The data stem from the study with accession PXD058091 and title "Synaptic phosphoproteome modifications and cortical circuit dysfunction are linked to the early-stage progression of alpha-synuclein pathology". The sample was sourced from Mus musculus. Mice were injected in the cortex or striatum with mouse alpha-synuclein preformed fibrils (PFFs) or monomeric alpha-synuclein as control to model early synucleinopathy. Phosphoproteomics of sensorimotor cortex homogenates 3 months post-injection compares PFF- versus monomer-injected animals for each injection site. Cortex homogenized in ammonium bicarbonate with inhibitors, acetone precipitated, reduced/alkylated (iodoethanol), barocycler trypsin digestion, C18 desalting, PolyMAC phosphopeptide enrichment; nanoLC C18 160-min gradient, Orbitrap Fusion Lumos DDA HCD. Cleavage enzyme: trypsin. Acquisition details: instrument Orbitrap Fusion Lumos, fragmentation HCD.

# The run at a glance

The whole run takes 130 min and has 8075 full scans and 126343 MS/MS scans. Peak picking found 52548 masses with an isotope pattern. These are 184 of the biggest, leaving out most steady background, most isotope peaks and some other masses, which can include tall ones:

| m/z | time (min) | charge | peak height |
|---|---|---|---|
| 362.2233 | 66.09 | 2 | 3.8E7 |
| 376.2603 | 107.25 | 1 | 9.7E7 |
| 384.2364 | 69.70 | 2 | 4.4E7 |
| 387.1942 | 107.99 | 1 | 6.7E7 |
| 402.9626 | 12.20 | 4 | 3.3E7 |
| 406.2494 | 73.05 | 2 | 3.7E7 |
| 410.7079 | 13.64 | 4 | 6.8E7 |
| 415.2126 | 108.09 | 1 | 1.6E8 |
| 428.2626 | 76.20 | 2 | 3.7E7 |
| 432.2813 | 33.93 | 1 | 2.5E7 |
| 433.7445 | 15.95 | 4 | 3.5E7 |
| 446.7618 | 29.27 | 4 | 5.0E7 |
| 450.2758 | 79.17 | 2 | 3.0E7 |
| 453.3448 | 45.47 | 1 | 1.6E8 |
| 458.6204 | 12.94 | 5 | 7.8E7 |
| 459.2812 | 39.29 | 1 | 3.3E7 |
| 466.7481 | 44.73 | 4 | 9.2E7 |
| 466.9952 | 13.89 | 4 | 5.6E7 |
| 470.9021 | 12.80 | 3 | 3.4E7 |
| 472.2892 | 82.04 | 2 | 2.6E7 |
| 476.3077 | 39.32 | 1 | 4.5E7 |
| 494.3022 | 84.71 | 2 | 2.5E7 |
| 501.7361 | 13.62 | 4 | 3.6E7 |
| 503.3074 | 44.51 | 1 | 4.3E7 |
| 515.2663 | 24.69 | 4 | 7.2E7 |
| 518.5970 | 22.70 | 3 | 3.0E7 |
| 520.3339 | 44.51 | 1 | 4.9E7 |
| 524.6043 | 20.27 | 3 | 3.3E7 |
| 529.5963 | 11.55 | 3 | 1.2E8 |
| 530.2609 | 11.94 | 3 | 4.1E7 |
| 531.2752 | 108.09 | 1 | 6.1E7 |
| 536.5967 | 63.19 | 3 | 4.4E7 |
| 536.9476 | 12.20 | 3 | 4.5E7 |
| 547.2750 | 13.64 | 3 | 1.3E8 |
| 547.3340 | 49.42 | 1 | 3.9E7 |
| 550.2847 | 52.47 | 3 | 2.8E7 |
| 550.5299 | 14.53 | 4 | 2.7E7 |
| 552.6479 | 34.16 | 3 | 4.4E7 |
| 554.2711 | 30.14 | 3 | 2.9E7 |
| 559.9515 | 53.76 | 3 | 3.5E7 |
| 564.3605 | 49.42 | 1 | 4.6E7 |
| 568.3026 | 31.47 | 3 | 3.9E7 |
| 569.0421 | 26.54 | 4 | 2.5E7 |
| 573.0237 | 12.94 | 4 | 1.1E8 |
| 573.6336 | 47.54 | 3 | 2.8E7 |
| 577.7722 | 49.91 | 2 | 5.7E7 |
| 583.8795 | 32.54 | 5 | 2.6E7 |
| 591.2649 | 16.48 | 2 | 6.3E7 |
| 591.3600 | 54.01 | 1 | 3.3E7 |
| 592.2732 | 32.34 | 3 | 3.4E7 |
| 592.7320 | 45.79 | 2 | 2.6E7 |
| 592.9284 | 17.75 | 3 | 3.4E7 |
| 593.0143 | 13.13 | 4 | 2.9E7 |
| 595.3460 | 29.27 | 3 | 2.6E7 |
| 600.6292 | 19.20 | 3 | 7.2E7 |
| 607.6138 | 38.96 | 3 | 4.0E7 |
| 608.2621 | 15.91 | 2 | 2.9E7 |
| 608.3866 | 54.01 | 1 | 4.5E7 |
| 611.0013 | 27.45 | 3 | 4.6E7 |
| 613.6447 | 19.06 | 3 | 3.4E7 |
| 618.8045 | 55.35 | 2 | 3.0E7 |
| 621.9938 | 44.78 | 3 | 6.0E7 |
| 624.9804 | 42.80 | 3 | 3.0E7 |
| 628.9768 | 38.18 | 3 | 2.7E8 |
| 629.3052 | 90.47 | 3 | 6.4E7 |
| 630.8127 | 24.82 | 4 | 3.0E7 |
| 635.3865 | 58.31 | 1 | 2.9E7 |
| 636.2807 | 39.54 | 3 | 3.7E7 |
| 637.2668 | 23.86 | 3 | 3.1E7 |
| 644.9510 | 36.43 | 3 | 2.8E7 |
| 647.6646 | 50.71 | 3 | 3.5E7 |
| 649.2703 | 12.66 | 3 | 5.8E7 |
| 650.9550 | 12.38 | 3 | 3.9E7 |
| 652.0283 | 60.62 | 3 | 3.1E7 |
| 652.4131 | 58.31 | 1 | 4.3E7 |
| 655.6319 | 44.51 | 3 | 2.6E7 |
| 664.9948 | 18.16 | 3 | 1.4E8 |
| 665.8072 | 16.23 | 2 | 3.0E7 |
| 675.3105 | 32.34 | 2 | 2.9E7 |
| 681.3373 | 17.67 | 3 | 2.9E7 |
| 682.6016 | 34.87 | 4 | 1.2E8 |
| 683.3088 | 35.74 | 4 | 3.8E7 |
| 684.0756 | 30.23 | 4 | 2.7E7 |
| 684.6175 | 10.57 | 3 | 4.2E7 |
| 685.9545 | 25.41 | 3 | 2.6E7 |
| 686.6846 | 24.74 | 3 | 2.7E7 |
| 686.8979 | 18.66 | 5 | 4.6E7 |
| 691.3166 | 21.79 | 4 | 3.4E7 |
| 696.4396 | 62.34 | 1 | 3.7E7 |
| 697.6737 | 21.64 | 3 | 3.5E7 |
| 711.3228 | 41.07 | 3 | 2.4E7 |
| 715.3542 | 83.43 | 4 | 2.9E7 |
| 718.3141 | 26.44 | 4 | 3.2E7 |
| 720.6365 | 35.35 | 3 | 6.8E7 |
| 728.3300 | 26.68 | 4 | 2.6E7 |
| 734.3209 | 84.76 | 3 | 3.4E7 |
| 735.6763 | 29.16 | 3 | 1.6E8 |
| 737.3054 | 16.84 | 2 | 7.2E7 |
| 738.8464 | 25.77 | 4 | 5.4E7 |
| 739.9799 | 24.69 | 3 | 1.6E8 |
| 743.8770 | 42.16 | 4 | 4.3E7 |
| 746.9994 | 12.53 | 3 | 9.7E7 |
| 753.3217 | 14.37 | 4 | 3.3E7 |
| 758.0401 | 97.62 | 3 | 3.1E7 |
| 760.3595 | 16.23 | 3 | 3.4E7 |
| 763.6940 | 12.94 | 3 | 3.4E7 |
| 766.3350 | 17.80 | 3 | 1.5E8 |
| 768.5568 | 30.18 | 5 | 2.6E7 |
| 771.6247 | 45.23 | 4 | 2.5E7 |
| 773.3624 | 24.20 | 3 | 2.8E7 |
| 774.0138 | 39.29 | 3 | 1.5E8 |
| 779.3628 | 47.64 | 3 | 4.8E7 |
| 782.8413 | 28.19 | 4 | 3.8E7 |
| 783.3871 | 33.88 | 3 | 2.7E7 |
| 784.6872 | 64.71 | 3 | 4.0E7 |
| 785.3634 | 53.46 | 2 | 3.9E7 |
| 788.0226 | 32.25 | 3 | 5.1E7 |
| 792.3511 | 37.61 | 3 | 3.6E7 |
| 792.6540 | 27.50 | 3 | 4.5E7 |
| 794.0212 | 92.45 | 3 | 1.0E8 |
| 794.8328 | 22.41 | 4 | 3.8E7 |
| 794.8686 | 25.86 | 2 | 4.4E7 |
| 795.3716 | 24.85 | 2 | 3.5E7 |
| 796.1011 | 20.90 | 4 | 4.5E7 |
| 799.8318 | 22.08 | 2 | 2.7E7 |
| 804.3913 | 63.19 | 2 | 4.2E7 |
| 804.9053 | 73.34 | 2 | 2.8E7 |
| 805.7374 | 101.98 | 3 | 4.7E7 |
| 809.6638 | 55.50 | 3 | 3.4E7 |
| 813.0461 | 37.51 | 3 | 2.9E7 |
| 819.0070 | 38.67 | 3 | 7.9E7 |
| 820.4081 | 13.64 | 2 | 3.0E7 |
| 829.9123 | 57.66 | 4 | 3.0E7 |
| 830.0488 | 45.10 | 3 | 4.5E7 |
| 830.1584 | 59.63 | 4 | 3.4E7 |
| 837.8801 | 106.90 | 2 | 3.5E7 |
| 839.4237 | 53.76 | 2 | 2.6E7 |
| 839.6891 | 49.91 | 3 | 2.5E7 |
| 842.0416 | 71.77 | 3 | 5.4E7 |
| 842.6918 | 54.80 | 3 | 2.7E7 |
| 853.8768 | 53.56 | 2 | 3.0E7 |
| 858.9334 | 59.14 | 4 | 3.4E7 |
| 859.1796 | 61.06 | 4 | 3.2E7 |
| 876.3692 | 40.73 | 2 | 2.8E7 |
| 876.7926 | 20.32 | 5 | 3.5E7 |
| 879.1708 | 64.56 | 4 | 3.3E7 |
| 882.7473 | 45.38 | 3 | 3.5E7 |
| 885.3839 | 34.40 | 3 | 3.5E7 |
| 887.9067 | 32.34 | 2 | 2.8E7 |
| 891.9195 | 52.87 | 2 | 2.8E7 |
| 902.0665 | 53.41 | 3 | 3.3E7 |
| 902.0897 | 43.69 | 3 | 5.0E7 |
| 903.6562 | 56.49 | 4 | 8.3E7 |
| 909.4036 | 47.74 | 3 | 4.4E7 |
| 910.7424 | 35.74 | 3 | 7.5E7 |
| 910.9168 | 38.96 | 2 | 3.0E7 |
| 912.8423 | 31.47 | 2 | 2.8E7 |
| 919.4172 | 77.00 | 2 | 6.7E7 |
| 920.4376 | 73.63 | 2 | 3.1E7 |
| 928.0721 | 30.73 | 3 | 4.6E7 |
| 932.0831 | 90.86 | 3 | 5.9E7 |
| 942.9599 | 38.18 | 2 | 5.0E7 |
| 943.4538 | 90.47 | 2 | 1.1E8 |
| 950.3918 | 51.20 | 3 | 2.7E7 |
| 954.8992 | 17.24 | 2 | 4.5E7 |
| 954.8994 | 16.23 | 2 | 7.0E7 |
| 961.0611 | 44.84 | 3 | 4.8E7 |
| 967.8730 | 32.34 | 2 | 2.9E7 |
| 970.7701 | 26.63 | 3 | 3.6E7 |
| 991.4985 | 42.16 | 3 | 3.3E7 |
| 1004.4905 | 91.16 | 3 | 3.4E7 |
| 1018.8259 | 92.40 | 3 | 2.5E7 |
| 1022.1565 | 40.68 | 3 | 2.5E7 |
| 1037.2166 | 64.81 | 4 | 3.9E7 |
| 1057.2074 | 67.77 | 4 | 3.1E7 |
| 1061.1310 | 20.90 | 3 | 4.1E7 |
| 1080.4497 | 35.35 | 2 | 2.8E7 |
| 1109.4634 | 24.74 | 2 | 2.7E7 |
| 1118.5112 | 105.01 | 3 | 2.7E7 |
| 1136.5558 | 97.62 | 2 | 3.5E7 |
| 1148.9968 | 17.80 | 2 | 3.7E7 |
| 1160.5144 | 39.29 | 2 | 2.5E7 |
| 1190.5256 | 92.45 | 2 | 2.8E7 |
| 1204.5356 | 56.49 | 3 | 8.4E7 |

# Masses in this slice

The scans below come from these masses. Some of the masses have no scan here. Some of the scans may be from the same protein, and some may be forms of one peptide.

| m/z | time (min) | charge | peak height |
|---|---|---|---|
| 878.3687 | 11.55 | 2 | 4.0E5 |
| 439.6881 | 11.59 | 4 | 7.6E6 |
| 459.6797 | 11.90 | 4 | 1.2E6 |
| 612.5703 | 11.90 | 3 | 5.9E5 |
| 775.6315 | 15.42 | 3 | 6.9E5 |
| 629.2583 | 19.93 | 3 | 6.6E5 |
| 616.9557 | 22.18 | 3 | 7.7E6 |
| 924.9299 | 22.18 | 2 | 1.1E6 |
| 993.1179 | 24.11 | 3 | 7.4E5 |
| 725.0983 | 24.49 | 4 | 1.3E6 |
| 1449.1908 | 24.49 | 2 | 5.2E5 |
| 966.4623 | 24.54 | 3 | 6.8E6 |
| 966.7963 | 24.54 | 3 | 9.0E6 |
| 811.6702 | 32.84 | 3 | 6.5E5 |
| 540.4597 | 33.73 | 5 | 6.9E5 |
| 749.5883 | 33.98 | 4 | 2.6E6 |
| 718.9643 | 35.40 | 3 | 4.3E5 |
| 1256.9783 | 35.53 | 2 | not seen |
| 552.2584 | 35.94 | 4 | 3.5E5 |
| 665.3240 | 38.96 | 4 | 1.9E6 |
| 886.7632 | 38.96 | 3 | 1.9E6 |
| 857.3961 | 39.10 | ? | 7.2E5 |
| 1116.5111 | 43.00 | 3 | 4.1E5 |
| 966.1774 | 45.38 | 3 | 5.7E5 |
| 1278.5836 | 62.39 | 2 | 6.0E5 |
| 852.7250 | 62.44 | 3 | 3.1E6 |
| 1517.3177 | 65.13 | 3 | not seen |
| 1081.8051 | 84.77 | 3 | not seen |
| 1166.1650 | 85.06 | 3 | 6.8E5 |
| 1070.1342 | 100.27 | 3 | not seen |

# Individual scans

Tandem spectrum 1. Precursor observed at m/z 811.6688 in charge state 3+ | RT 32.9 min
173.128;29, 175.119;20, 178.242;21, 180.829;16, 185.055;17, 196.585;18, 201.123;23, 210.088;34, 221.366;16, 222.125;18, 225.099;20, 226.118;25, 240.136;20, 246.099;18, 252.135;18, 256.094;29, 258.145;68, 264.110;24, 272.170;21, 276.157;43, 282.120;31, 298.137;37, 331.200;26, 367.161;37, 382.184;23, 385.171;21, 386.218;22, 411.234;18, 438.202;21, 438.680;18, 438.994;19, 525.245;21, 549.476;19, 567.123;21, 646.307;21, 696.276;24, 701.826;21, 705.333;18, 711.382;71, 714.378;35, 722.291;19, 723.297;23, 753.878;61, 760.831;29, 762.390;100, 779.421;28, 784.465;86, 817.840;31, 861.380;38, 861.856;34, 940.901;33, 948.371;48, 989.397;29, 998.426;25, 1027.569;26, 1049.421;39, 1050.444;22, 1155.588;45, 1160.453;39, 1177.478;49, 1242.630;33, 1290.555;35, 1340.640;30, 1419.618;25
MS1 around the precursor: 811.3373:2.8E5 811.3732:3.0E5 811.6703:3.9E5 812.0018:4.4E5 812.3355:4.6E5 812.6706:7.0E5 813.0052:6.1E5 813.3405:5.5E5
Fragment matches: 276.157 y2 +EK | 696.276 y6 | 948.371 y8 +HD | 1049.421 y9 +T | 1177.478 y10 +Q | 1290.555 y11 +L | 1419.618 y12 +E | 760.831 y13++ +T | 817.840 y14++ +N | 861.380 y15++ +S | 258.145 y2-H2O | 1160.453 y10-NH3 | 989.397 y18-NH3++
Best hit: ASS[Phospho]IDSASNTELQTHDMSSDEK
ID confidence: uncertain
Runners-up: AS[Phospho]SIDSASNTELQTHDMSSDEK - outside chance; ASSIDS[Phospho]ASNTELQTHDMSSDEK - outside chance

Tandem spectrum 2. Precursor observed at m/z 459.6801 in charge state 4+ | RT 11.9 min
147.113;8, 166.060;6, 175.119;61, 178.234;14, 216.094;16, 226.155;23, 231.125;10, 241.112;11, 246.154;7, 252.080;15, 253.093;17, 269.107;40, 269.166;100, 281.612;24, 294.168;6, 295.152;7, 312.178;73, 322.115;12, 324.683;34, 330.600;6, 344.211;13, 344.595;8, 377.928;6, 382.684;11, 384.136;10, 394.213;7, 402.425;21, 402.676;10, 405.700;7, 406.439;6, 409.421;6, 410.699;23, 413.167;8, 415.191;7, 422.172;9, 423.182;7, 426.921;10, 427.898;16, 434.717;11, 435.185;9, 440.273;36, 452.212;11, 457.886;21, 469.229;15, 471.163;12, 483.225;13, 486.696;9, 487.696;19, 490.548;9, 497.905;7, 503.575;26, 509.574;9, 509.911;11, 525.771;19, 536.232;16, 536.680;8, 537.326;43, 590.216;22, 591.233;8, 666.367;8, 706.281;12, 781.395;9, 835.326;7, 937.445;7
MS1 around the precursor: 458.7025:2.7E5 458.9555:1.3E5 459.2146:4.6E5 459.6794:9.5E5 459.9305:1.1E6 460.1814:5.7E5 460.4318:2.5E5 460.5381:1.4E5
Fragment matches: 175.119 y1 +R | 312.178 y2 +H | 440.273 y3 +K | 537.326 y4 +P | 269.166 y4++ | 666.367 y5 +E | 781.395 y6 +D | 434.717 y7++ +S | 426.921 y13++++ | 269.107 b2 +MH | 384.136 b3 +D | 344.595 b5++ +S[Phospho]H | 294.168 y2-H2O | 295.152 y2-NH3 | 324.683 y5-H2O++ | 937.445 y8-H3PO4 | 469.229 y8-H3PO4++ | 525.771 y9-H3PO4++ | 590.216 b5-H3PO4 | 536.680 b9-H3PO4++ | 241.112 a2 | 435.185 prec-H3PO4++++ | 226.155 internal PK | 253.093 internal HD
Best hit: MHDS[Phospho]HLS[Phospho]SDEPKHR
ID confidence: probable
Runners-up: MHDS[Phospho]HLSS[Phospho]DEPKHR - outside chance

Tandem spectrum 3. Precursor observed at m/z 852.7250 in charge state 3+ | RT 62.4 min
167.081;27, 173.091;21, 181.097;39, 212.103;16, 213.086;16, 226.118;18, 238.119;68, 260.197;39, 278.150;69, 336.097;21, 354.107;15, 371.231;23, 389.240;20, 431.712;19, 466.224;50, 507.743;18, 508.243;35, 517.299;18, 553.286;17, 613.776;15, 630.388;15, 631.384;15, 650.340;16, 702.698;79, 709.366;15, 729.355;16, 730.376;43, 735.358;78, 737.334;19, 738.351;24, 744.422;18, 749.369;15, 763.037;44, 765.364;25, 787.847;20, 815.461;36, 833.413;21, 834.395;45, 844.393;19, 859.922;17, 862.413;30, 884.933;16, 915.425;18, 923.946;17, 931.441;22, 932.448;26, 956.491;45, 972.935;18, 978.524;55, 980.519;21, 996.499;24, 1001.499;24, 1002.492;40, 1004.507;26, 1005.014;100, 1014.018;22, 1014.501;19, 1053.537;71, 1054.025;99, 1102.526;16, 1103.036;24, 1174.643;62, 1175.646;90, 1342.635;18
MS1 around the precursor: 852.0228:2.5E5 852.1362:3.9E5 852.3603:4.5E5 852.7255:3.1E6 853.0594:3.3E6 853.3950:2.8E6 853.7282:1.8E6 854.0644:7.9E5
Fragment matches: 260.197 y2 +LK | 389.240 y3 +E | 517.299 y4 +Q | 630.388 y5 +L | 744.422 y6 +N | 815.461 y7 +A | 978.524 y8 +Y | 1174.643 y10 +PV | 173.091 b2 +AT | 354.107 b3 +T[Phospho] | 371.231 y3-H2O | 1004.507 y18-H3PO4++ | 336.097 b3-H2O | 749.369 b8-H3PO4 | 553.286 internal PNQGR | 650.340 internal PPNQGR | 1175.646 y10 isotope
Best hit: ATT[Phospho]PPNQGRPDS[Phospho]PVYANLQELK
ID confidence: probable

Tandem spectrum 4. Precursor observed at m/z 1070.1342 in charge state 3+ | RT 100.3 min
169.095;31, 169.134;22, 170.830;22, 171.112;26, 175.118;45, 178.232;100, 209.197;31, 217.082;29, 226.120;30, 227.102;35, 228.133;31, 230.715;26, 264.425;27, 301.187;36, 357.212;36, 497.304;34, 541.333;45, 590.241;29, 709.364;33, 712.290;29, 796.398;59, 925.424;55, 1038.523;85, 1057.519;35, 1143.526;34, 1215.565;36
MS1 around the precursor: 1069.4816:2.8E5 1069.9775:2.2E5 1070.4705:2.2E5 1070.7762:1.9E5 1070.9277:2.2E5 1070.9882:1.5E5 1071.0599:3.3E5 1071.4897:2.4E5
Fragment matches: 175.118 y1 +R | 709.364 y7 | 796.398 y8 +S | 925.424 y9 +E | 1038.523 y10 +L | 357.212 b4 | 541.333 b6 +LA
Best hit: TALALAITDS[Phospho]ELS[Phospho]DEEAS[Phospho]ILESGGFSVSR
ID confidence: outside chance
Runners-up: TALALAIT[Phospho]DSELS[Phospho]DEEAS[Phospho]ILESGGFSVSR - outside chance; TALALAIT[Phospho]DS[Phospho]ELSDEEAS[Phospho]ILESGGFSVSR - outside chance; TALALAIT[Phospho]DS[Phospho]ELS[Phospho]DEEASILESGGFSVSR - outside chance

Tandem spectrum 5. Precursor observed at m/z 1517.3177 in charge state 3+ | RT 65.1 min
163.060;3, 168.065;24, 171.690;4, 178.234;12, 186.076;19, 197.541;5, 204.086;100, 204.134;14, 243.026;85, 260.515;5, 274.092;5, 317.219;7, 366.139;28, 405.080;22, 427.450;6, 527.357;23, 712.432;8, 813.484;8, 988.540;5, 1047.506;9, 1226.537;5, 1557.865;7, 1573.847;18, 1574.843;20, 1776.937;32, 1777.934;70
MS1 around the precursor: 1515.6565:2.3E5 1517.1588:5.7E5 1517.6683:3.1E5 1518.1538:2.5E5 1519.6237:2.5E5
Fragment matches: 204.134 y2 +GK | 317.219 y3 +I | 527.357 y5 +PL | 712.432 y7 +GQ | 813.484 y8 +T | 1047.506 b10 | 168.065 ox HexNAc-2H2O | 186.076 ox HexNAc-H2O | 204.086 ox HexNAc | 274.092 ox NeuAc-H2O | 366.139 ox HexHexNAc | 1573.847 Y0 | 1776.937 Y1 | 1574.843 Y0 isotope
Best hit: GVFITNETGQPLIGK with an N-glycan of about 2976 Da, composition not settled
ID confidence: probable

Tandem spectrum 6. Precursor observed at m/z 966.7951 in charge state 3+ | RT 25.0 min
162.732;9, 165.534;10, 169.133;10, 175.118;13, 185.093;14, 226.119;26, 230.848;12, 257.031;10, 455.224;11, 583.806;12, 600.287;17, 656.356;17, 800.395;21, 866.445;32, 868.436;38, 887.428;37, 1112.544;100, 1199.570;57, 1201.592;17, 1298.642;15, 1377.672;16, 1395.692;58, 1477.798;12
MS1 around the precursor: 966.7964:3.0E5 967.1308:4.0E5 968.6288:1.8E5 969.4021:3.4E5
Fragment matches: 175.118 y1 +R | 656.356 y5 | 800.395 y7 +GS | 887.428 y8 +S | 1112.544 y10 +PQ | 1199.570 y11 +S | 600.287 y11++ | 1298.642 y12 +V | 1395.692 y13 +P | 185.093 b2 +SP | 1377.672 y13-H2O | 866.445 b8-H3PO4 | 226.119 internal PQ
Best hit: SPSQQRLS[Phospho]PQGQQPVSPQSGSPQQQR isolated at M+1
ID confidence: favoured
Runners-up: SPS[Phospho]QQRLSPQGQQPVSPQSGSPQQQR isolated at M+1 - outside chance; S[Phospho]PSQQRLSPQGQQPVSPQSGSPQQQR isolated at M+1 - outside chance

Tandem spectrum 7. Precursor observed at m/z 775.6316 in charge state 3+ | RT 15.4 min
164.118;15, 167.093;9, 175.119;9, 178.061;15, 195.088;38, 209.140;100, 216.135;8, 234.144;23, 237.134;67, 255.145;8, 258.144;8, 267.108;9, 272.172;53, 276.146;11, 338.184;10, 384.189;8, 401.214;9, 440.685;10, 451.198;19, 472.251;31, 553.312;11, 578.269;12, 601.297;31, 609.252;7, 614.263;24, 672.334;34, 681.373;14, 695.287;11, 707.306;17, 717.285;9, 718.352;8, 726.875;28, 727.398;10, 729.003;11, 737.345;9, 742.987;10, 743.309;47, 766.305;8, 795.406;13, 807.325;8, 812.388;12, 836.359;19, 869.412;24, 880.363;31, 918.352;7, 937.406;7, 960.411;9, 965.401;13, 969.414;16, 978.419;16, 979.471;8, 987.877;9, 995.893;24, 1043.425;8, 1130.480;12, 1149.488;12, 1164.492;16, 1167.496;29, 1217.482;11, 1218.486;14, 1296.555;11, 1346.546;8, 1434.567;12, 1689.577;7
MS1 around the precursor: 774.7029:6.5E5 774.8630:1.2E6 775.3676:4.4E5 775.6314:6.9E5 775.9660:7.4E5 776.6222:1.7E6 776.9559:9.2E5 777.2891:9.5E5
Fragment matches: 234.144 y2 +SK | 451.198 y4 +GC[Carbamidomethyl] | 614.263 y5 +Y | 743.309 y6 +E | 880.363 y7 +H | 440.685 y7++ | 1043.425 y8 +Y | 1217.482 y10 +SS | 609.252 y10++ | 1346.546 y11 +E | 717.285 y12++ +S | 237.134 b2 +HV | 338.184 b3 +T | 216.135 y2-H2O | 995.893 y18-H3PO4++ | 807.325 b15-H3PO4++ | 209.140 a2 | 1218.486 y10 isotope
Best hit: HVTS[Phospho]NASDSESSYHEYGC[Carbamidomethyl]SK
ID confidence: uncertain
Runners-up: HVTSNAS[Phospho]DSESSYHEYGC[Carbamidomethyl]SK - outside chance

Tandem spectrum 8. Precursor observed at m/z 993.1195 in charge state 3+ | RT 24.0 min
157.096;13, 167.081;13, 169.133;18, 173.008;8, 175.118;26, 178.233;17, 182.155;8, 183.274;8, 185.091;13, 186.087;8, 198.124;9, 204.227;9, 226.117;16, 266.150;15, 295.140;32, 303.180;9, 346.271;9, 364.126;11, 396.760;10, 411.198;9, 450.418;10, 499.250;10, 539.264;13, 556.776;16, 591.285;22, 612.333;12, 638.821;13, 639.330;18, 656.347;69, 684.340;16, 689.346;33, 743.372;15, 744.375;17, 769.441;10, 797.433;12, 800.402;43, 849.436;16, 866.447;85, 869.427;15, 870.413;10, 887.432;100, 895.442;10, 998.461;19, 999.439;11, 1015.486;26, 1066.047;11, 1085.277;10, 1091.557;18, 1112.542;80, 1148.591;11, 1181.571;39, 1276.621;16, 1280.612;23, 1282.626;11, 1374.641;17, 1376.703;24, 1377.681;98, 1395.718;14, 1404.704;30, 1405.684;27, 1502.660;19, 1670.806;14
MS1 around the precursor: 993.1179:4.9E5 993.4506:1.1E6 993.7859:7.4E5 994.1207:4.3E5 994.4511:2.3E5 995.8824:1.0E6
Fragment matches: 175.118 y1 +R | 303.180 y2 +Q | 656.347 y5 +PQQ | 743.372 y6 +S | 800.402 y7 +G | 887.432 y8 +S | 1015.486 y9 +Q | 1112.542 y10 +P | 556.776 y10++ | 185.091 b2 +SP | 684.340 b6 | 797.433 b7 +L | 1502.660 b13 | 639.330 y5-NH3 | 869.427 y8-H2O | 870.413 y8-NH3 | 998.461 y9-NH3 | 499.250 y9-H2O++ | 1181.571 y11-H3PO4 | 591.285 y11-H3PO4++ | 1280.612 y12-H3PO4 | 1377.681 y13-H3PO4 | 689.346 y13-H3PO4++ | 167.081 b2-H2O | 866.447 b8-H3PO4 | 1091.557 b10-H3PO4 | 1148.591 b11-H3PO4 | 1276.621 b12-H3PO4 | 638.821 b12-H3PO4++ | 1404.704 b13-H3PO4 | 157.096 a2 | 186.087 internal QG | 198.124 internal PQ-CO | 226.117 internal PQ | 364.126 internal PVS[Phospho] | 411.198 internal PQGQ
Best hit: SPSQQRLS[Phospho]PQGQQPVS[Phospho]PQSGSPQQQR
ID confidence: probable

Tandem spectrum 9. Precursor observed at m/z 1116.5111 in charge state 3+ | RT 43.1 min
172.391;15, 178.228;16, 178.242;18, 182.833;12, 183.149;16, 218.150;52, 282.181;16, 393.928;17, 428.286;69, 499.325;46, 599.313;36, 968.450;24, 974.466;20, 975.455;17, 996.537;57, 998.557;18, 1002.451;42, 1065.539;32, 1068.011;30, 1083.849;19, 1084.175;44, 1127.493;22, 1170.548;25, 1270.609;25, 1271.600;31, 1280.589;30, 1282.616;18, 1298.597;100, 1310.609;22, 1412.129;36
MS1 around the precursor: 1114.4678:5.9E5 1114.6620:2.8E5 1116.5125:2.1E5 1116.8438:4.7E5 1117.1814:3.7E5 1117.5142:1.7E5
Fragment matches: 218.150 y2 +AK | 428.286 y4 +PI | 499.325 y5 +A | 996.537 y10 | 1002.451 b9 | 1170.548 b11 +PA | 1298.597 b12 +Q | 1271.600 y25-NH3++ | 1280.589 b12-H2O | 1270.609 a12 | 1083.849 prec-H3PO4+++ | 282.181 internal API | 1084.175 prec-H3PO4+++ isotope
Best hit: SDNEETLGRPAQPPNAGESPHS[Phospho]PGVEDAPIAK
ID confidence: uncertain
Runners-up: SDNEETLGRPAQPPNAGES[Phospho]PHSPGVEDAPIAK - uncertain

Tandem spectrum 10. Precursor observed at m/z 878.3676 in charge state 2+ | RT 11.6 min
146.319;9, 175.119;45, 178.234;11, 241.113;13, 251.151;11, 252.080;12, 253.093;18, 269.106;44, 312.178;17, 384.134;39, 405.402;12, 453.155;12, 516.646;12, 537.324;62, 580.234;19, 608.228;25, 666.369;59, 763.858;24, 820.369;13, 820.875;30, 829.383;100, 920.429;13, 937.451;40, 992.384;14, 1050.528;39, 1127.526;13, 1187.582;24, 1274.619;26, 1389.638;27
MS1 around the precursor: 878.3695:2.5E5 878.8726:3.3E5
Against scan 2, the neutral mass is about 79.97 Da lighter. The peaks in common include scan 2's b2, b3, y1, y2, y4 and y5.
Fragment matches: 175.119 y1 +R | 312.178 y2 +H | 537.324 y4 +PK | 666.369 y5 +E | 269.106 b2 +MH | 384.134 b3 +D | 608.228 b5 +SH | 937.451 y8-H3PO4 | 1050.528 y9-H3PO4 | 1187.582 y10-H3PO4 | 1274.619 y11-H3PO4 | 1389.638 y12-H3PO4 | 763.858 y13-H3PO4++ | 453.155 b4-H2O | 992.384 b9-H3PO4 | 241.113 a2 | 829.383 prec-H3PO4++ | 251.151 internal HL | 253.093 internal HD
Best hit: MHDSHLSS[Phospho]DEPKHR
ID confidence: uncertain
Runners-up: MHDSHLS[Phospho]SDEPKHR - uncertain

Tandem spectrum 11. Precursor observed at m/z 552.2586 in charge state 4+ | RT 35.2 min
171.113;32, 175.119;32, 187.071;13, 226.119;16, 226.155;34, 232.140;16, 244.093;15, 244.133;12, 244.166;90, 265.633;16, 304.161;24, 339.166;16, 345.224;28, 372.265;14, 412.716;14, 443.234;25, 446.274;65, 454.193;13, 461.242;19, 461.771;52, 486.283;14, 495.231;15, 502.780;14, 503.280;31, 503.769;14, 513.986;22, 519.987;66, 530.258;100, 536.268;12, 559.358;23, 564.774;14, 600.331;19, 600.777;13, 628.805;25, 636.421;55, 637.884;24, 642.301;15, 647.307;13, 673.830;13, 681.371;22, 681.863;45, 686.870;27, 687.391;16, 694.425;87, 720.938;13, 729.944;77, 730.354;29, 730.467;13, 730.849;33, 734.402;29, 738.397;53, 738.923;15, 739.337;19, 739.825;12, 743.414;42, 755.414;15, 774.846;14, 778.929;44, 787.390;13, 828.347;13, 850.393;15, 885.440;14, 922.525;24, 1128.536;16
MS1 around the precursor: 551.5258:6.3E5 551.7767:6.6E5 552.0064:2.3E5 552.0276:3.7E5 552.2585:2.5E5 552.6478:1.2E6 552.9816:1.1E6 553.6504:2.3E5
Fragment matches: 244.166 y2 +PK | 372.265 y3 +K | 681.371 y6 +GHD | 738.397 y7 +G | 443.234 y8++ +F | 536.268 y10++ +GE | 1128.536 y11 +G | 564.774 y11++ | 628.805 y13++ +GA | 226.155 y2-H2O | 304.161 y5-NH3++
Best hit: PS[Phospho]GSKDQAVGAGGEFGGHDKPK
ID confidence: uncertain
Runners-up: PSGS[Phospho]KDQAVGAGGEFGGHDKPK - outside chance

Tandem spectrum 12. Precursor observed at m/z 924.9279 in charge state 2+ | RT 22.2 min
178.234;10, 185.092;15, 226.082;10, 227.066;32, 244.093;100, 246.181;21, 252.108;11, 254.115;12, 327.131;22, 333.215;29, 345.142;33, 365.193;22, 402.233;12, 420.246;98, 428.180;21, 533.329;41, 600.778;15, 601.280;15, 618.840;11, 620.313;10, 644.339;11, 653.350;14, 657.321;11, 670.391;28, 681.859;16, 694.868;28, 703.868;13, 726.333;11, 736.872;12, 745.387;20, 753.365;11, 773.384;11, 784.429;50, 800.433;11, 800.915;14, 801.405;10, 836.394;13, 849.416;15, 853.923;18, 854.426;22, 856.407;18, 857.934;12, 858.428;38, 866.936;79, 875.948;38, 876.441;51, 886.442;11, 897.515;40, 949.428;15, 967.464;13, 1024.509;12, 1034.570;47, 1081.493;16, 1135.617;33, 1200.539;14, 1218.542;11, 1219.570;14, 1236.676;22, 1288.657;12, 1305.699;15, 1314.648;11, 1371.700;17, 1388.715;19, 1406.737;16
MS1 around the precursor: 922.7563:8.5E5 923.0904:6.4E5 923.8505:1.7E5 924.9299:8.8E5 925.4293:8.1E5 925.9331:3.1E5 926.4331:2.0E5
Fragment matches: 246.181 y2 +VK | 333.215 y3 +S | 420.246 y4 +S | 533.329 y5 +I | 670.391 y6 +H | 784.429 y7 +N | 897.515 y8 +I | 1034.570 y9 +H | 1135.617 y10 +T | 1236.676 y11 +T | 618.840 y11++ | 244.093 b2 +DQ | 345.142 b3 +T | 402.233 y4-H2O | 653.350 y6-NH3 | 1305.699 y12-H3PO4 | 1406.737 y13-H3PO4 | 703.868 y13-H3PO4++ | 226.082 b2-H2O | 227.066 b2-NH3 | 327.131 b3-H2O | 428.180 b4-H2O | 967.464 b9-H3PO4 | 1081.493 b10-H3PO4 | 1218.542 b11-H3PO4 | 753.365 b14-H3PO4++ | 875.948 prec-H3PO4++ | 252.108 internal NH | 365.193 internal HIN
Best hit: DQTTS[Phospho]TTHINHISSVK
ID confidence: secure

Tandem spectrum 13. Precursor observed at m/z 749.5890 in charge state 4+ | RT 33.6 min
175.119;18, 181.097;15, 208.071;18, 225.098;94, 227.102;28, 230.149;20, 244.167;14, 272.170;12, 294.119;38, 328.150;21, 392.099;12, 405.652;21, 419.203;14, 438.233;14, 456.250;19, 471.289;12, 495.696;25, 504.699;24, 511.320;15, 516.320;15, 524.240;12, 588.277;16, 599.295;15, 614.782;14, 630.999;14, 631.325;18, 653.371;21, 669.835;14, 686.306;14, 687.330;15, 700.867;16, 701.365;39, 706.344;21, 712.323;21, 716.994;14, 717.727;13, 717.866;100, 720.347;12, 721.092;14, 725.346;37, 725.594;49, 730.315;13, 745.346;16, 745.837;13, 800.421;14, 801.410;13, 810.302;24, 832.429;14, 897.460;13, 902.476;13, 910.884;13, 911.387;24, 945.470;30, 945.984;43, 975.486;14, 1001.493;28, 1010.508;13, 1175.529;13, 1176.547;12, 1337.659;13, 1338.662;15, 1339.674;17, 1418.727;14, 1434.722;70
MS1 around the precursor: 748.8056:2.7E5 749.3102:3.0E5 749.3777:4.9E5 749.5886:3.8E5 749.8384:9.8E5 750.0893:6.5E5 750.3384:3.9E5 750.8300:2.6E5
Fragment matches: 516.320 y4 | 653.371 y5 +H | 1010.508 y8 +DEL | 1337.659 y11 +PTE | 1434.722 y12 +P | 717.866 y12++ | 832.429 y14++ +TK | 945.470 y16++ +PE | 225.098 b2 +SH | 392.099 b3 +S[Phospho] | 294.119 b3-H3PO4 | 810.302 b7-H3PO4 | 405.652 b7-H3PO4++ | 504.699 b9-H3PO4++ | 328.150 internal TPE | 1338.662 y11 isotope | 1339.674 y11 2nd isotope
Best hit: SHS[Phospho]PTHT[Phospho]PTPETKPPTEDELHQQIK
ID confidence: uncertain
Runners-up: SHS[Phospho]PTHTPT[Phospho]PETKPPTEDELHQQIK - outside chance; SHS[Phospho]PT[Phospho]HTPTPETKPPTEDELHQQIK - outside chance

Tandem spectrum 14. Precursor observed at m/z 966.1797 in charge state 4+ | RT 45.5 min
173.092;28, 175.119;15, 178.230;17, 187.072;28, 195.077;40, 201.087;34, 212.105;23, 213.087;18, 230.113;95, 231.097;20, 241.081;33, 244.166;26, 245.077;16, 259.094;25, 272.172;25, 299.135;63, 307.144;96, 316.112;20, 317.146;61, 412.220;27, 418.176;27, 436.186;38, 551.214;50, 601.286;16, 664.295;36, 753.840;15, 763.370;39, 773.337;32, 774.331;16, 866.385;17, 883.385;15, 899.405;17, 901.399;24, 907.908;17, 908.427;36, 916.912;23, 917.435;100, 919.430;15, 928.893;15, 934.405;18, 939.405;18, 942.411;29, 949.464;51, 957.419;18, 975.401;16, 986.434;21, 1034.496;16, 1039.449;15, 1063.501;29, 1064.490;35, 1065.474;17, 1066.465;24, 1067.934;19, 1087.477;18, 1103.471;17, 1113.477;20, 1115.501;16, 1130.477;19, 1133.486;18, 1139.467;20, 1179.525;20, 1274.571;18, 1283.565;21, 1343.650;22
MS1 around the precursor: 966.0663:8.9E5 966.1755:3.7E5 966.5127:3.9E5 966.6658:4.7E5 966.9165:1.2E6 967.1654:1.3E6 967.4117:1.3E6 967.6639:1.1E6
Fragment matches: 307.144 y2 +C[Carbamidomethyl]K | 436.186 y3 +E | 551.214 y4 +D | 664.295 y5 +I | 763.370 y6 +V | 949.464 y8 +SV | 1063.501 y9 +N | 1087.477 y18++ | 230.113 b2 +TQ | 317.146 b3 +S | 1065.474 b9 | 418.176 y3-H2O | 212.105 b2-H2O | 213.087 b2-NH3 | 299.135 b3-H2O | 412.220 b4-H2O | 934.405 b8-NH3
Best hit: TQSIYDDKNHRESNS[Phospho]NQC[Carbamidomethyl]VYAAHNSVVIDEC[Carbamidomethyl]K
ID confidence: uncertain
Runners-up: TQSIYDDKNHRES[Phospho]NSNQC[Carbamidomethyl]VYAAHNSVVIDEC[Carbamidomethyl]K - uncertain; TQSIYDDKNHRESNSNQC[Carbamidomethyl]VY[Phospho]AAHNSVVIDEC[Carbamidomethyl]K - outside chance

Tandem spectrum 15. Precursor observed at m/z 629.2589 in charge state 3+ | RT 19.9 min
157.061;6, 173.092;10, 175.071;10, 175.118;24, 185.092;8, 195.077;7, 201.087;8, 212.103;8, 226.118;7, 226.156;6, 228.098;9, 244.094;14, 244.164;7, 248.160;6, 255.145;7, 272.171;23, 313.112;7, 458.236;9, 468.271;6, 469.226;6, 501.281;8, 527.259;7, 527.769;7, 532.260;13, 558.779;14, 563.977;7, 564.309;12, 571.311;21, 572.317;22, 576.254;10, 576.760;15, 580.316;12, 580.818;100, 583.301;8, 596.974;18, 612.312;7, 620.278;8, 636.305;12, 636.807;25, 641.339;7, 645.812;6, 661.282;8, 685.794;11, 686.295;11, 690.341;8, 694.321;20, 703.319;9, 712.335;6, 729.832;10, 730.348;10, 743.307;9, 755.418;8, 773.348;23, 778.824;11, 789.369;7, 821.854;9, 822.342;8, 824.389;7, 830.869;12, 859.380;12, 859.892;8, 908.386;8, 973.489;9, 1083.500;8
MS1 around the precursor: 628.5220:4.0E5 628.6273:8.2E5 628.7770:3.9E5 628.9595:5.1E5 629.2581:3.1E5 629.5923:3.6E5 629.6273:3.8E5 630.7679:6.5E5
Fragment matches: 175.118 y1 +R | 272.171 y2 +P | 571.311 y5 +PTT | 576.254 y9++ | 821.854 y14++ | 244.094 b3 +AGD | 255.145 y2-NH3 | 527.259 y9-H3PO4++ | 636.305 y11-H3PO4++ | 313.112 b4-H2O
Best hit: AGDSADMSPC[Carbamidomethyl]RS[Phospho]PTTPR
ID confidence: favoured
Runners-up: AGDSADMSPC[Carbamidomethyl]RSPTT[Phospho]PR - outside chance

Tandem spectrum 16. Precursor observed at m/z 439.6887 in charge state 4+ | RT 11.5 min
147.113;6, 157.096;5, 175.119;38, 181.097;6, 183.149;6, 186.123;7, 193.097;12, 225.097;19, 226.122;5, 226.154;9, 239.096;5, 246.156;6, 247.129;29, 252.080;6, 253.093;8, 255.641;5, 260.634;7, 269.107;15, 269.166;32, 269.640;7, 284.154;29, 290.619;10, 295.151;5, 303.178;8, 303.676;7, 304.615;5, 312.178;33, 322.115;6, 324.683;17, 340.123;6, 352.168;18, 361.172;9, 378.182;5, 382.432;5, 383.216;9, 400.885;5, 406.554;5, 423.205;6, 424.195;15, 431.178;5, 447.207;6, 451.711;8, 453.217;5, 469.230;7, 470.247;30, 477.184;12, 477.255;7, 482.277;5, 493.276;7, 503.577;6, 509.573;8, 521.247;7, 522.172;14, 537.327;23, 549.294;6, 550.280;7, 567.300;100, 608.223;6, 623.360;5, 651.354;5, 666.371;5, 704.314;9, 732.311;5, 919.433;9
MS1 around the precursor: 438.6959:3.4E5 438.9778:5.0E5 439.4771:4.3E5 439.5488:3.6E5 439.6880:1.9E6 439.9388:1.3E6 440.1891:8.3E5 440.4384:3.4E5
Relative to scan 2, this peptide measures about 79.97 Da lighter. Shared peaks include that scan's b2, y1, y2, y4, y4++ and y5. Moved by the same mass, divided by the ion's charge: that scan's b5++ to 304.615.
Fragment matches: 175.119 y1 +R | 312.178 y2 +H | 537.327 y4 +PK | 269.166 y4++ | 666.371 y5 +E | 269.107 b2 +MH | 608.223 b5 +DSH | 304.615 b5++ | 295.151 y2-NH3 | 324.683 y5-H2O++ | 469.230 y8-H3PO4++ | 322.115 internal HDS-H2O | 340.123 internal HDS | 477.184 internal HDSH
Best hit: MHDSHLSS[Phospho]DEPKHR
ID confidence: uncertain
Runners-up: MHDSHLS[Phospho]SDEPKHR - uncertain

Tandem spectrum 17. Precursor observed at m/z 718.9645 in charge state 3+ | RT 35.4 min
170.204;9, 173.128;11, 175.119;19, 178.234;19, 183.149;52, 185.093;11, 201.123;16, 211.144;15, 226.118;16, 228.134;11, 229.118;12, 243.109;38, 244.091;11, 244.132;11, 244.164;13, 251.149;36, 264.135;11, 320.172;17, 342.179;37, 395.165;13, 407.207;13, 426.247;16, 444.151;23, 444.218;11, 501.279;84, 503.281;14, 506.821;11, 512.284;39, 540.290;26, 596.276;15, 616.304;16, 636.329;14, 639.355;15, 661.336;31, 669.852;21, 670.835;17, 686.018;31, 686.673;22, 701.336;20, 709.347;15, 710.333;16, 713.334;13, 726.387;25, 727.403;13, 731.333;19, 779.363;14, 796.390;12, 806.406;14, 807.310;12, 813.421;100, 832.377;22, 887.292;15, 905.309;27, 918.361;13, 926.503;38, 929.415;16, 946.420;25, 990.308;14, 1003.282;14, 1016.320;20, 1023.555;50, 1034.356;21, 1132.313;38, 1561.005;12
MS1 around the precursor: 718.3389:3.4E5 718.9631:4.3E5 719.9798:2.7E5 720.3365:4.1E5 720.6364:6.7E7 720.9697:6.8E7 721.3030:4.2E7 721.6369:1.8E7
Fragment matches: 426.247 y4 | 540.290 y5 +N | 639.355 y6 +V | 726.387 y7 +S | 813.421 y8 +S | 407.207 y8++ | 926.503 y9 +L | 1023.555 y10 +P | 512.284 y10++ | 251.149 b2 +HL | 1003.282 b8 | 1132.313 b9 +E | 201.123 y2-NH3 | 796.390 y8-NH3 | 503.281 y10-H2O++ | 320.172 b3-H3PO4 | 244.091 b4-H3PO4++ | 905.309 b8-H3PO4 | 1034.356 b9-H3PO4
Best hit: HLS[Phospho]S[Phospho]TSDDEPLSSVNHAAK
ID confidence: outside chance
Runners-up: HLS[Phospho]STS[Phospho]DDEPLSSVNHAAK - outside chance; HLS[Phospho]ST[Phospho]SDDEPLSSVNHAAK - outside chance; HLSS[Phospho]TS[Phospho]DDEPLSSVNHAAK - outside chance

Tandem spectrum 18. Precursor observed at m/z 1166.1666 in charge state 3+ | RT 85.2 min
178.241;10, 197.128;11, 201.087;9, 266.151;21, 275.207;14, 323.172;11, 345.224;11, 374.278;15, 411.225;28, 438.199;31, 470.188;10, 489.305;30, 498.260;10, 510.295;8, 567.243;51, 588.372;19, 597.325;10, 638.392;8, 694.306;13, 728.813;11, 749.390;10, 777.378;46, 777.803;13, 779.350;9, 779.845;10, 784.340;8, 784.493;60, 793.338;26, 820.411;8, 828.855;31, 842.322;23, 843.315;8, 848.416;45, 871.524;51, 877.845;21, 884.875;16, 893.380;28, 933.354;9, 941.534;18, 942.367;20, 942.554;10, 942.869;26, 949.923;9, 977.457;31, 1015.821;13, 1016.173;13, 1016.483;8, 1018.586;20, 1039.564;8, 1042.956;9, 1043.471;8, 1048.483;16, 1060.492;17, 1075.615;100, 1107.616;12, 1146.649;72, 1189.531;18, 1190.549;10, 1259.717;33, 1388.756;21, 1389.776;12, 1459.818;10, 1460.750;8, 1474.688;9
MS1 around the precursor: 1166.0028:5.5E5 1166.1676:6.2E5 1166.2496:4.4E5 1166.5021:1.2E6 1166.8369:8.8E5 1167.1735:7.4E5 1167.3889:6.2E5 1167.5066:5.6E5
Fragment matches: 275.207 y2 +KK | 374.278 y3 +V | 489.305 y4 +D | 588.372 y5 +V | 784.493 y7 +PV | 871.524 y8 +S | 1018.586 y9 +F | 1075.615 y10 +G | 1146.649 y11 +A | 1259.717 y12 +L | 1459.818 y14 +AE | 977.457 y18-H3PO4++ | 266.151 internal APP | 323.172 internal PPAG | 411.225 internal EPLA | 438.199 internal PPAGD | 470.188 internal PAGDE | 510.295 internal PVVDV | 567.243 internal PPAGDE
Best hit: S[Phospho]APPAGDEPLAETES[Phospho]ES[Phospho]EAELAGFSPVVDVKK
ID confidence: outside chance
Runners-up: SAPPAGDEPLAET[Phospho]ES[Phospho]ES[Phospho]EAELAGFSPVVDVKK - outside chance

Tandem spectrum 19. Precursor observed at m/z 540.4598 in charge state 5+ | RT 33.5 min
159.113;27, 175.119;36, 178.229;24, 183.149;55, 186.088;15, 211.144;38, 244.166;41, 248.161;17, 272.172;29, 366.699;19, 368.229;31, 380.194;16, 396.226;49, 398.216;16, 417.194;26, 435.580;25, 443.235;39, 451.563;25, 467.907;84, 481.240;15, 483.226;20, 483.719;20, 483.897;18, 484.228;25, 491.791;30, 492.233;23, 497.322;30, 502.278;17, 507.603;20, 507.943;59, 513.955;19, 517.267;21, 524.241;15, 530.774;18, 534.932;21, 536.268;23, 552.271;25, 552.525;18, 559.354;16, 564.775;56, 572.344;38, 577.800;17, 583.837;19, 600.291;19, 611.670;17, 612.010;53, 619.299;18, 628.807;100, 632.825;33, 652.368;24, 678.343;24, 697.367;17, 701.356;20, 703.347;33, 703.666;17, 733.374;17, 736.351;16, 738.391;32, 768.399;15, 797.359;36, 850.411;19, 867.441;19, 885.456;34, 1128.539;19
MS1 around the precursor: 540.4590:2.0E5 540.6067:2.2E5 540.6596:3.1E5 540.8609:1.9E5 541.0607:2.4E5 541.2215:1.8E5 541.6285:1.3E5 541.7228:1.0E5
Fragment matches: 244.166 y2 +PK | 738.391 y7 | 885.456 y8 +F | 443.235 y8++ | 536.268 y10++ +GE | 1128.539 y11 +G | 564.775 y11++ | 600.291 y12++ +A | 628.807 y13++ +G | 678.343 y14++ +V | 186.088 b3 +GGA | 396.226 b5 +PL | 867.441 y8-H2O | 701.356 b16-H3PO4++ | 368.229 a5
Best hit: GGAPLPPS[Phospho]GSKDQAVGAGGEFGGHDKPK
ID confidence: uncertain
Runners-up: GGAPLPPSGS[Phospho]KDQAVGAGGEFGGHDKPK - uncertain

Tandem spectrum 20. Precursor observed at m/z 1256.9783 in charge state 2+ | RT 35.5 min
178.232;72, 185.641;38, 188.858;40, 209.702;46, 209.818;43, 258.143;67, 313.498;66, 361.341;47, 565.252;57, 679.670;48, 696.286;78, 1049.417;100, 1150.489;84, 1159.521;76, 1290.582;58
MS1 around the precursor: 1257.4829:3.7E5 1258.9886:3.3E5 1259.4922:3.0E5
Fragment matches: 565.252 y5 | 696.286 y6 +M | 1049.417 y9 +THD | 1290.582 y11 +LQ | 258.143 y2-H2O
Best hit: AS[Phospho]S[Phospho]IDSASNTELQTHDMSSDEK
ID confidence: outside chance
Runners-up: AS[Phospho]SIDS[Phospho]ASNTELQTHDMSSDEK - outside chance; ASS[Phospho]IDS[Phospho]ASNTELQTHDMSSDEK - outside chance; ASSIDS[Phospho]AS[Phospho]NTELQTHDMSSDEK - outside chance

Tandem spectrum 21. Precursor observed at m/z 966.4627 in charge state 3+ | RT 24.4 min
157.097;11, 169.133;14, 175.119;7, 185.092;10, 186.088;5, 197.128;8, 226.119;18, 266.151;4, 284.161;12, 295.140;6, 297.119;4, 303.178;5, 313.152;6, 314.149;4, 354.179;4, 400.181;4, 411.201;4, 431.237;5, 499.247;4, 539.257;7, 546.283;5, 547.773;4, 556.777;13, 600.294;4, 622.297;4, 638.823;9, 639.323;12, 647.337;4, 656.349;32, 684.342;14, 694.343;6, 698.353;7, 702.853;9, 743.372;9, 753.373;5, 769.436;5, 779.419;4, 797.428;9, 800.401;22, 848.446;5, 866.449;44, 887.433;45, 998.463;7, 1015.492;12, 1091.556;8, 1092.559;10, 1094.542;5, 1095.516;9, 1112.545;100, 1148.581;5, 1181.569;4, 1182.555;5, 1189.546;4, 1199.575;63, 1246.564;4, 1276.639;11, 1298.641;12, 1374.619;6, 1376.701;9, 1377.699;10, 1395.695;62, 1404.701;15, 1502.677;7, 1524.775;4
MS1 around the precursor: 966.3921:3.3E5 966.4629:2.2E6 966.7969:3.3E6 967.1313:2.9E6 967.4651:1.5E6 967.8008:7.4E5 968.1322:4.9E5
Compared with scan 8, the neutral mass is about 79.97 Da lighter. The peaks in common include scan 8's y2, y5, y6, y7, y8, y9, y10 and y10++.
Fragment matches: 175.119 y1 +R | 303.178 y2 +Q | 431.237 y3 +Q | 656.349 y5 +PQ | 743.372 y6 +S | 800.401 y7 +G | 887.433 y8 +S | 1015.492 y9 +Q | 1112.545 y10 +P | 556.777 y10++ | 1199.575 y11 +S | 600.294 y11++ | 1298.641 y12 +V | 1395.695 y13 +P | 698.353 y13++ | 185.092 b2 +SP | 400.181 b4 +SQ | 684.342 b6 +QR | 797.428 b7 +L | 1189.546 b10 +S[Phospho]PQ | 1246.564 b11 +G | 1374.619 b12 +Q | 1502.677 b13 +Q | 639.323 y5-NH3 | 998.463 y9-NH3 | 499.247 y9-H2O++ | 1094.542 y10-H2O | 1095.516 y10-NH3 | 547.773 y10-H2O++ | 1181.569 y11-H2O | 1182.555 y11-NH3 | 1377.699 y13-H2O | 753.373 y14-H2O++ | 779.419 b7-H2O | 866.449 b8-H3PO4 | 1091.556 b10-H3PO4 | 546.283 b10-H3PO4++ | 1148.581 b11-H3PO4 | 1276.639 b12-H3PO4 | 638.823 b12-H3PO4++ | 1404.701 b13-H3PO4 | 702.853 b13-H3PO4++ | 157.097 a2 | 769.436 a7 | 169.133 internal PV-CO | 186.088 internal QG | 197.128 internal PV | 226.119 internal PQ | 266.151 internal PVS-H2O | 284.161 internal PVS | 295.140 internal PSQ-H2O | 313.152 internal PSQ | 314.149 internal QGQ | 354.179 internal QQP | 411.201 internal PQGQ | 539.257 internal PQGQQ | 1092.559 b10-H3PO4 isotope
Best hit: SPSQQRLS[Phospho]PQGQQPVSPQSGSPQQQR
ID confidence: secure

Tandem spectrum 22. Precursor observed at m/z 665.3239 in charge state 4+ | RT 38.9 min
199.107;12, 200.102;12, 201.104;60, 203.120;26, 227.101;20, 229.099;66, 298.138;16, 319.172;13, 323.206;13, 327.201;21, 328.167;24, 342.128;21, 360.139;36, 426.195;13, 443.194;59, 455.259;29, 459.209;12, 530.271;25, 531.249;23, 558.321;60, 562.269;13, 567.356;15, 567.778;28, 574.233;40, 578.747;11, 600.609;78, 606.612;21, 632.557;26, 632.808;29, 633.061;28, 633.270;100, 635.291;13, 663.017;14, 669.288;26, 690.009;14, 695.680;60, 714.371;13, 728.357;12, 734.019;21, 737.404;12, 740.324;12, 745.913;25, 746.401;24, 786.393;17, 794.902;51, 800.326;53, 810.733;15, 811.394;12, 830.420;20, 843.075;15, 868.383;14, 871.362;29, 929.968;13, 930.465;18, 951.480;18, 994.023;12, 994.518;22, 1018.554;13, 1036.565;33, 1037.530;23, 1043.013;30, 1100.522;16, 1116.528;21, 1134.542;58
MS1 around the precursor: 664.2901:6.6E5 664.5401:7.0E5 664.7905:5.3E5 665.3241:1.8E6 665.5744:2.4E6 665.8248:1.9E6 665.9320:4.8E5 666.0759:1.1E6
Fragment matches: 558.321 y5 | 1134.542 y10 | 567.778 y10++ | 794.902 y14++ | 530.271 y14+++ | 830.420 y15++ +A | 929.968 y17++ +AQ | 1043.013 y19++ +PE | 695.680 y19+++ | 1100.522 y20++ +D | 734.019 y20+++ | 843.075 y23+++ +PMV | 632.557 y23++++ | 229.099 b2 +MP | 360.139 b3 +M | 459.209 b4 +V | 574.233 b5 +D | 800.326 b7 +PE | 871.362 b8 +A | 714.371 y7-H3PO4 | 1036.565 y10-H3PO4 | 1116.528 y10-H2O | 745.913 y14-H3PO4++ | 786.393 y14-NH3++ | 994.023 y19-H3PO4++ | 342.128 b3-H2O | 201.104 a2 | 199.107 internal PT | 200.102 internal AQ | 227.101 internal PE | 298.138 internal PEA | 323.206 internal PPK | 327.201 internal PTK | 328.167 internal PMV | 426.195 internal PEAQ | 443.194 internal PMVD | 455.259 internal PTKQ | 669.288 internal PMVDPE | 632.808 y23++++ isotope | 633.061 y23++++ 2nd isotope | 930.465 y17++ isotope | 994.518 y19-H3PO4++ isotope
Best hit: MPMVDPEAQAPTKQPPKSS[Phospho]PNTVK
ID confidence: probable
Runners-up: MPMVDPEAQAPTKQPPKS[Phospho]SPNTVK - outside chance

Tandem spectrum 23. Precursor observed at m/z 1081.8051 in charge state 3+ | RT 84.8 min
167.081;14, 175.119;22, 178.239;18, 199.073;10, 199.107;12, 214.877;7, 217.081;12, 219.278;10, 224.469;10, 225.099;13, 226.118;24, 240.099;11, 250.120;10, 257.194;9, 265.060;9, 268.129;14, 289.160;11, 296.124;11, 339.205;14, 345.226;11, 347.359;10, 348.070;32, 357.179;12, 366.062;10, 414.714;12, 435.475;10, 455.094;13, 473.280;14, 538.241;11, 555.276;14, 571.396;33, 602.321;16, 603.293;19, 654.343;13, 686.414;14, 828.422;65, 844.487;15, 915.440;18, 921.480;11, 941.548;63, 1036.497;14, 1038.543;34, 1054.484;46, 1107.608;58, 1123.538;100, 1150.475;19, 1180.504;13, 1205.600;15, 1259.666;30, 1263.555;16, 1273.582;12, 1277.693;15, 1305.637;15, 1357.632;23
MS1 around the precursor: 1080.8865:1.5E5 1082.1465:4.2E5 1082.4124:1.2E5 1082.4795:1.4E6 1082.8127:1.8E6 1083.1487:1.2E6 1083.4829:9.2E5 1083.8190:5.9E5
Fragment matches: 175.119 y1 +R | 289.160 y2 +N | 473.280 y4 +AL | 602.321 y5 +E | 828.422 y7 +PE | 414.714 y7++ | 357.179 y6-H2O++ | 1123.538 y10-H3PO4 | 339.205 internal PQL | 555.276 internal PQLTD | 654.343 internal PQLTDV
Best hit: ATT[Phospho]PQLTDVSEDLDQQSLPS[Phospho]EPEEALNR
ID confidence: outside chance
Runners-up: ATTPQLTDVSEDLDQQS[Phospho]LPS[Phospho]EPEEALNR - outside chance; AT[Phospho]TPQLTDVSEDLDQQSLPS[Phospho]EPEEALNR - outside chance; ATTPQLT[Phospho]DVSEDLDQQSLPS[Phospho]EPEEALNR - outside chance

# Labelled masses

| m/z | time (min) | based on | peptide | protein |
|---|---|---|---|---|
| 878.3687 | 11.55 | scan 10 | MHDSHLSS[Phospho]DEPKHR (site uncertain) | Slc1a2 |
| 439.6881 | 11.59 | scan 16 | MHDSHLSS[Phospho]DEPKHR (site uncertain) | Slc1a2 |
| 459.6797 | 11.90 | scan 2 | MHDS[Phospho]HLS[Phospho]SDEPKHR (site uncertain) | Slc1a2 |
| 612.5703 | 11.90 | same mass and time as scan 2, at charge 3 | MHDS[Phospho]HLS[Phospho]SDEPKHR (site uncertain) | Slc1a2 |
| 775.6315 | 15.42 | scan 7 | HVTS[Phospho]NASDSESSYHEYGC[Carbamidomethyl]SK (site uncertain) | a variant or close relative of Dlg1 |
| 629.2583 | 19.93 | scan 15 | AGDSADMSPC[Carbamidomethyl]RS[Phospho]PTTPR (site uncertain) | Rasgrf2 |
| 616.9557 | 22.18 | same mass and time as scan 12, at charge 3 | DQTTS[Phospho]TTHINHISSVK | Fam171b |
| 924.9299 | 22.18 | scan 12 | DQTTS[Phospho]TTHINHISSVK | Fam171b |
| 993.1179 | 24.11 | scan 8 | SPSQQRLS[Phospho]PQGQQPVS[Phospho]PQSGSPQQQR | Syn3 |
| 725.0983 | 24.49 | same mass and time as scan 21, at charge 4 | SPSQQRLS[Phospho]PQGQQPVSPQSGSPQQQR | Syn3 |
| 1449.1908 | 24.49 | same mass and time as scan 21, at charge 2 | SPSQQRLS[Phospho]PQGQQPVSPQSGSPQQQR | Syn3 |
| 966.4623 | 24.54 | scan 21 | SPSQQRLS[Phospho]PQGQQPVSPQSGSPQQQR | Syn3 |
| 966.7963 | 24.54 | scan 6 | SPSQQRLS[Phospho]PQGQQPVSPQSGSPQQQR isolated at M+1 (site uncertain) | Syn3 |
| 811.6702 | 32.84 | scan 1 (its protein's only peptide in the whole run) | ASS[Phospho]IDSASNTELQTHDMSSDEK (site uncertain) | Lrba (rests on one peptide) |
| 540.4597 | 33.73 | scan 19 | GGAPLPPS[Phospho]GSKDQAVGAGGEFGGHDKPK (site uncertain) | Slc32a1 |
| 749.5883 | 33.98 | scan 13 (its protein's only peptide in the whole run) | SHS[Phospho]PTHT[Phospho]PTPETKPPTEDELHQQIK (site uncertain) | Rgs7 (rests on one peptide) |
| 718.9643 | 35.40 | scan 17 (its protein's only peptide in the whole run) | HLS[Phospho]S[Phospho]TSDDEPLSSVNHAAK (site uncertain) | Cmtr1 (rests on one peptide) |
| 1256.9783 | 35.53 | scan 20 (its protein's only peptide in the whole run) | AS[Phospho]S[Phospho]IDSASNTELQTHDMSSDEK (only a guess) | Lrba, if the peptide is right (rests on one peptide) |
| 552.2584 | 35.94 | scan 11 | PS[Phospho]GSKDQAVGAGGEFGGHDKPK (site uncertain) | Slc32a1 |
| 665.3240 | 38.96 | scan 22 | MPMVDPEAQAPTKQPPKSS[Phospho]PNTVK (site uncertain) | Chrm1 |
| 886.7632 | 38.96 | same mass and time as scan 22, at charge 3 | MPMVDPEAQAPTKQPPKSS[Phospho]PNTVK (site uncertain) | Chrm1 |
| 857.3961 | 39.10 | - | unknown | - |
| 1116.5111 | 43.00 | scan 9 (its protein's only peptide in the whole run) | SDNEETLGRPAQPPNAGESPHS[Phospho]PGVEDAPIAK (site uncertain) | Lima1 (rests on one peptide) |
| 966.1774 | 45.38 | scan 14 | TQSIYDDKNHRESNS[Phospho]NQC[Carbamidomethyl]VYAAHNSVVIDEC[Carbamidomethyl]K (site uncertain) | Slc1a2 |
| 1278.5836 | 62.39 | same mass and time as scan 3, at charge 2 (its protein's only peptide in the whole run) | ATT[Phospho]PPNQGRPDS[Phospho]PVYANLQELK | Arhgap12 (rests on one peptide) |
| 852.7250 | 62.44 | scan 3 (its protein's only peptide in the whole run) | ATT[Phospho]PPNQGRPDS[Phospho]PVYANLQELK | Arhgap12 (rests on one peptide) |
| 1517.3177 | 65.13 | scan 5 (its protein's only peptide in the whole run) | GVFITNETGQPLIGK plus an N-glycan near 2976 Da; its composition is open | Gaa (rests on one peptide) |
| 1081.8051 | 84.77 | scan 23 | ATT[Phospho]PQLTDVSEDLDQQSLPS[Phospho]EPEEALNR (only a guess) | Retreg2, if the peptide is right |
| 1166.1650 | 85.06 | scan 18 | S[Phospho]APPAGDEPLAETES[Phospho]ES[Phospho]EAELAGFSPVVDVKK (only a guess) | Retreg2, if the peptide is right |
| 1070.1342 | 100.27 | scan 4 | TALALAITDS[Phospho]ELS[Phospho]DEEAS[Phospho]ILESGGFSVSR (site uncertain) | Retreg2 |

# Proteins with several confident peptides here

- Scans 2, 10, 14 and 16: 2 peptides of Excitatory amino acid transporter 2 (Slc1a2, P43006). These scans cover residues 18-31 and 518-549 of its 572 residues.
- Scans 11 and 19: 2 peptides of Vesicular inhibitory amino acid transporter (Slc32a1, O35633). These scans cover residues 88-115 of its 525 residues.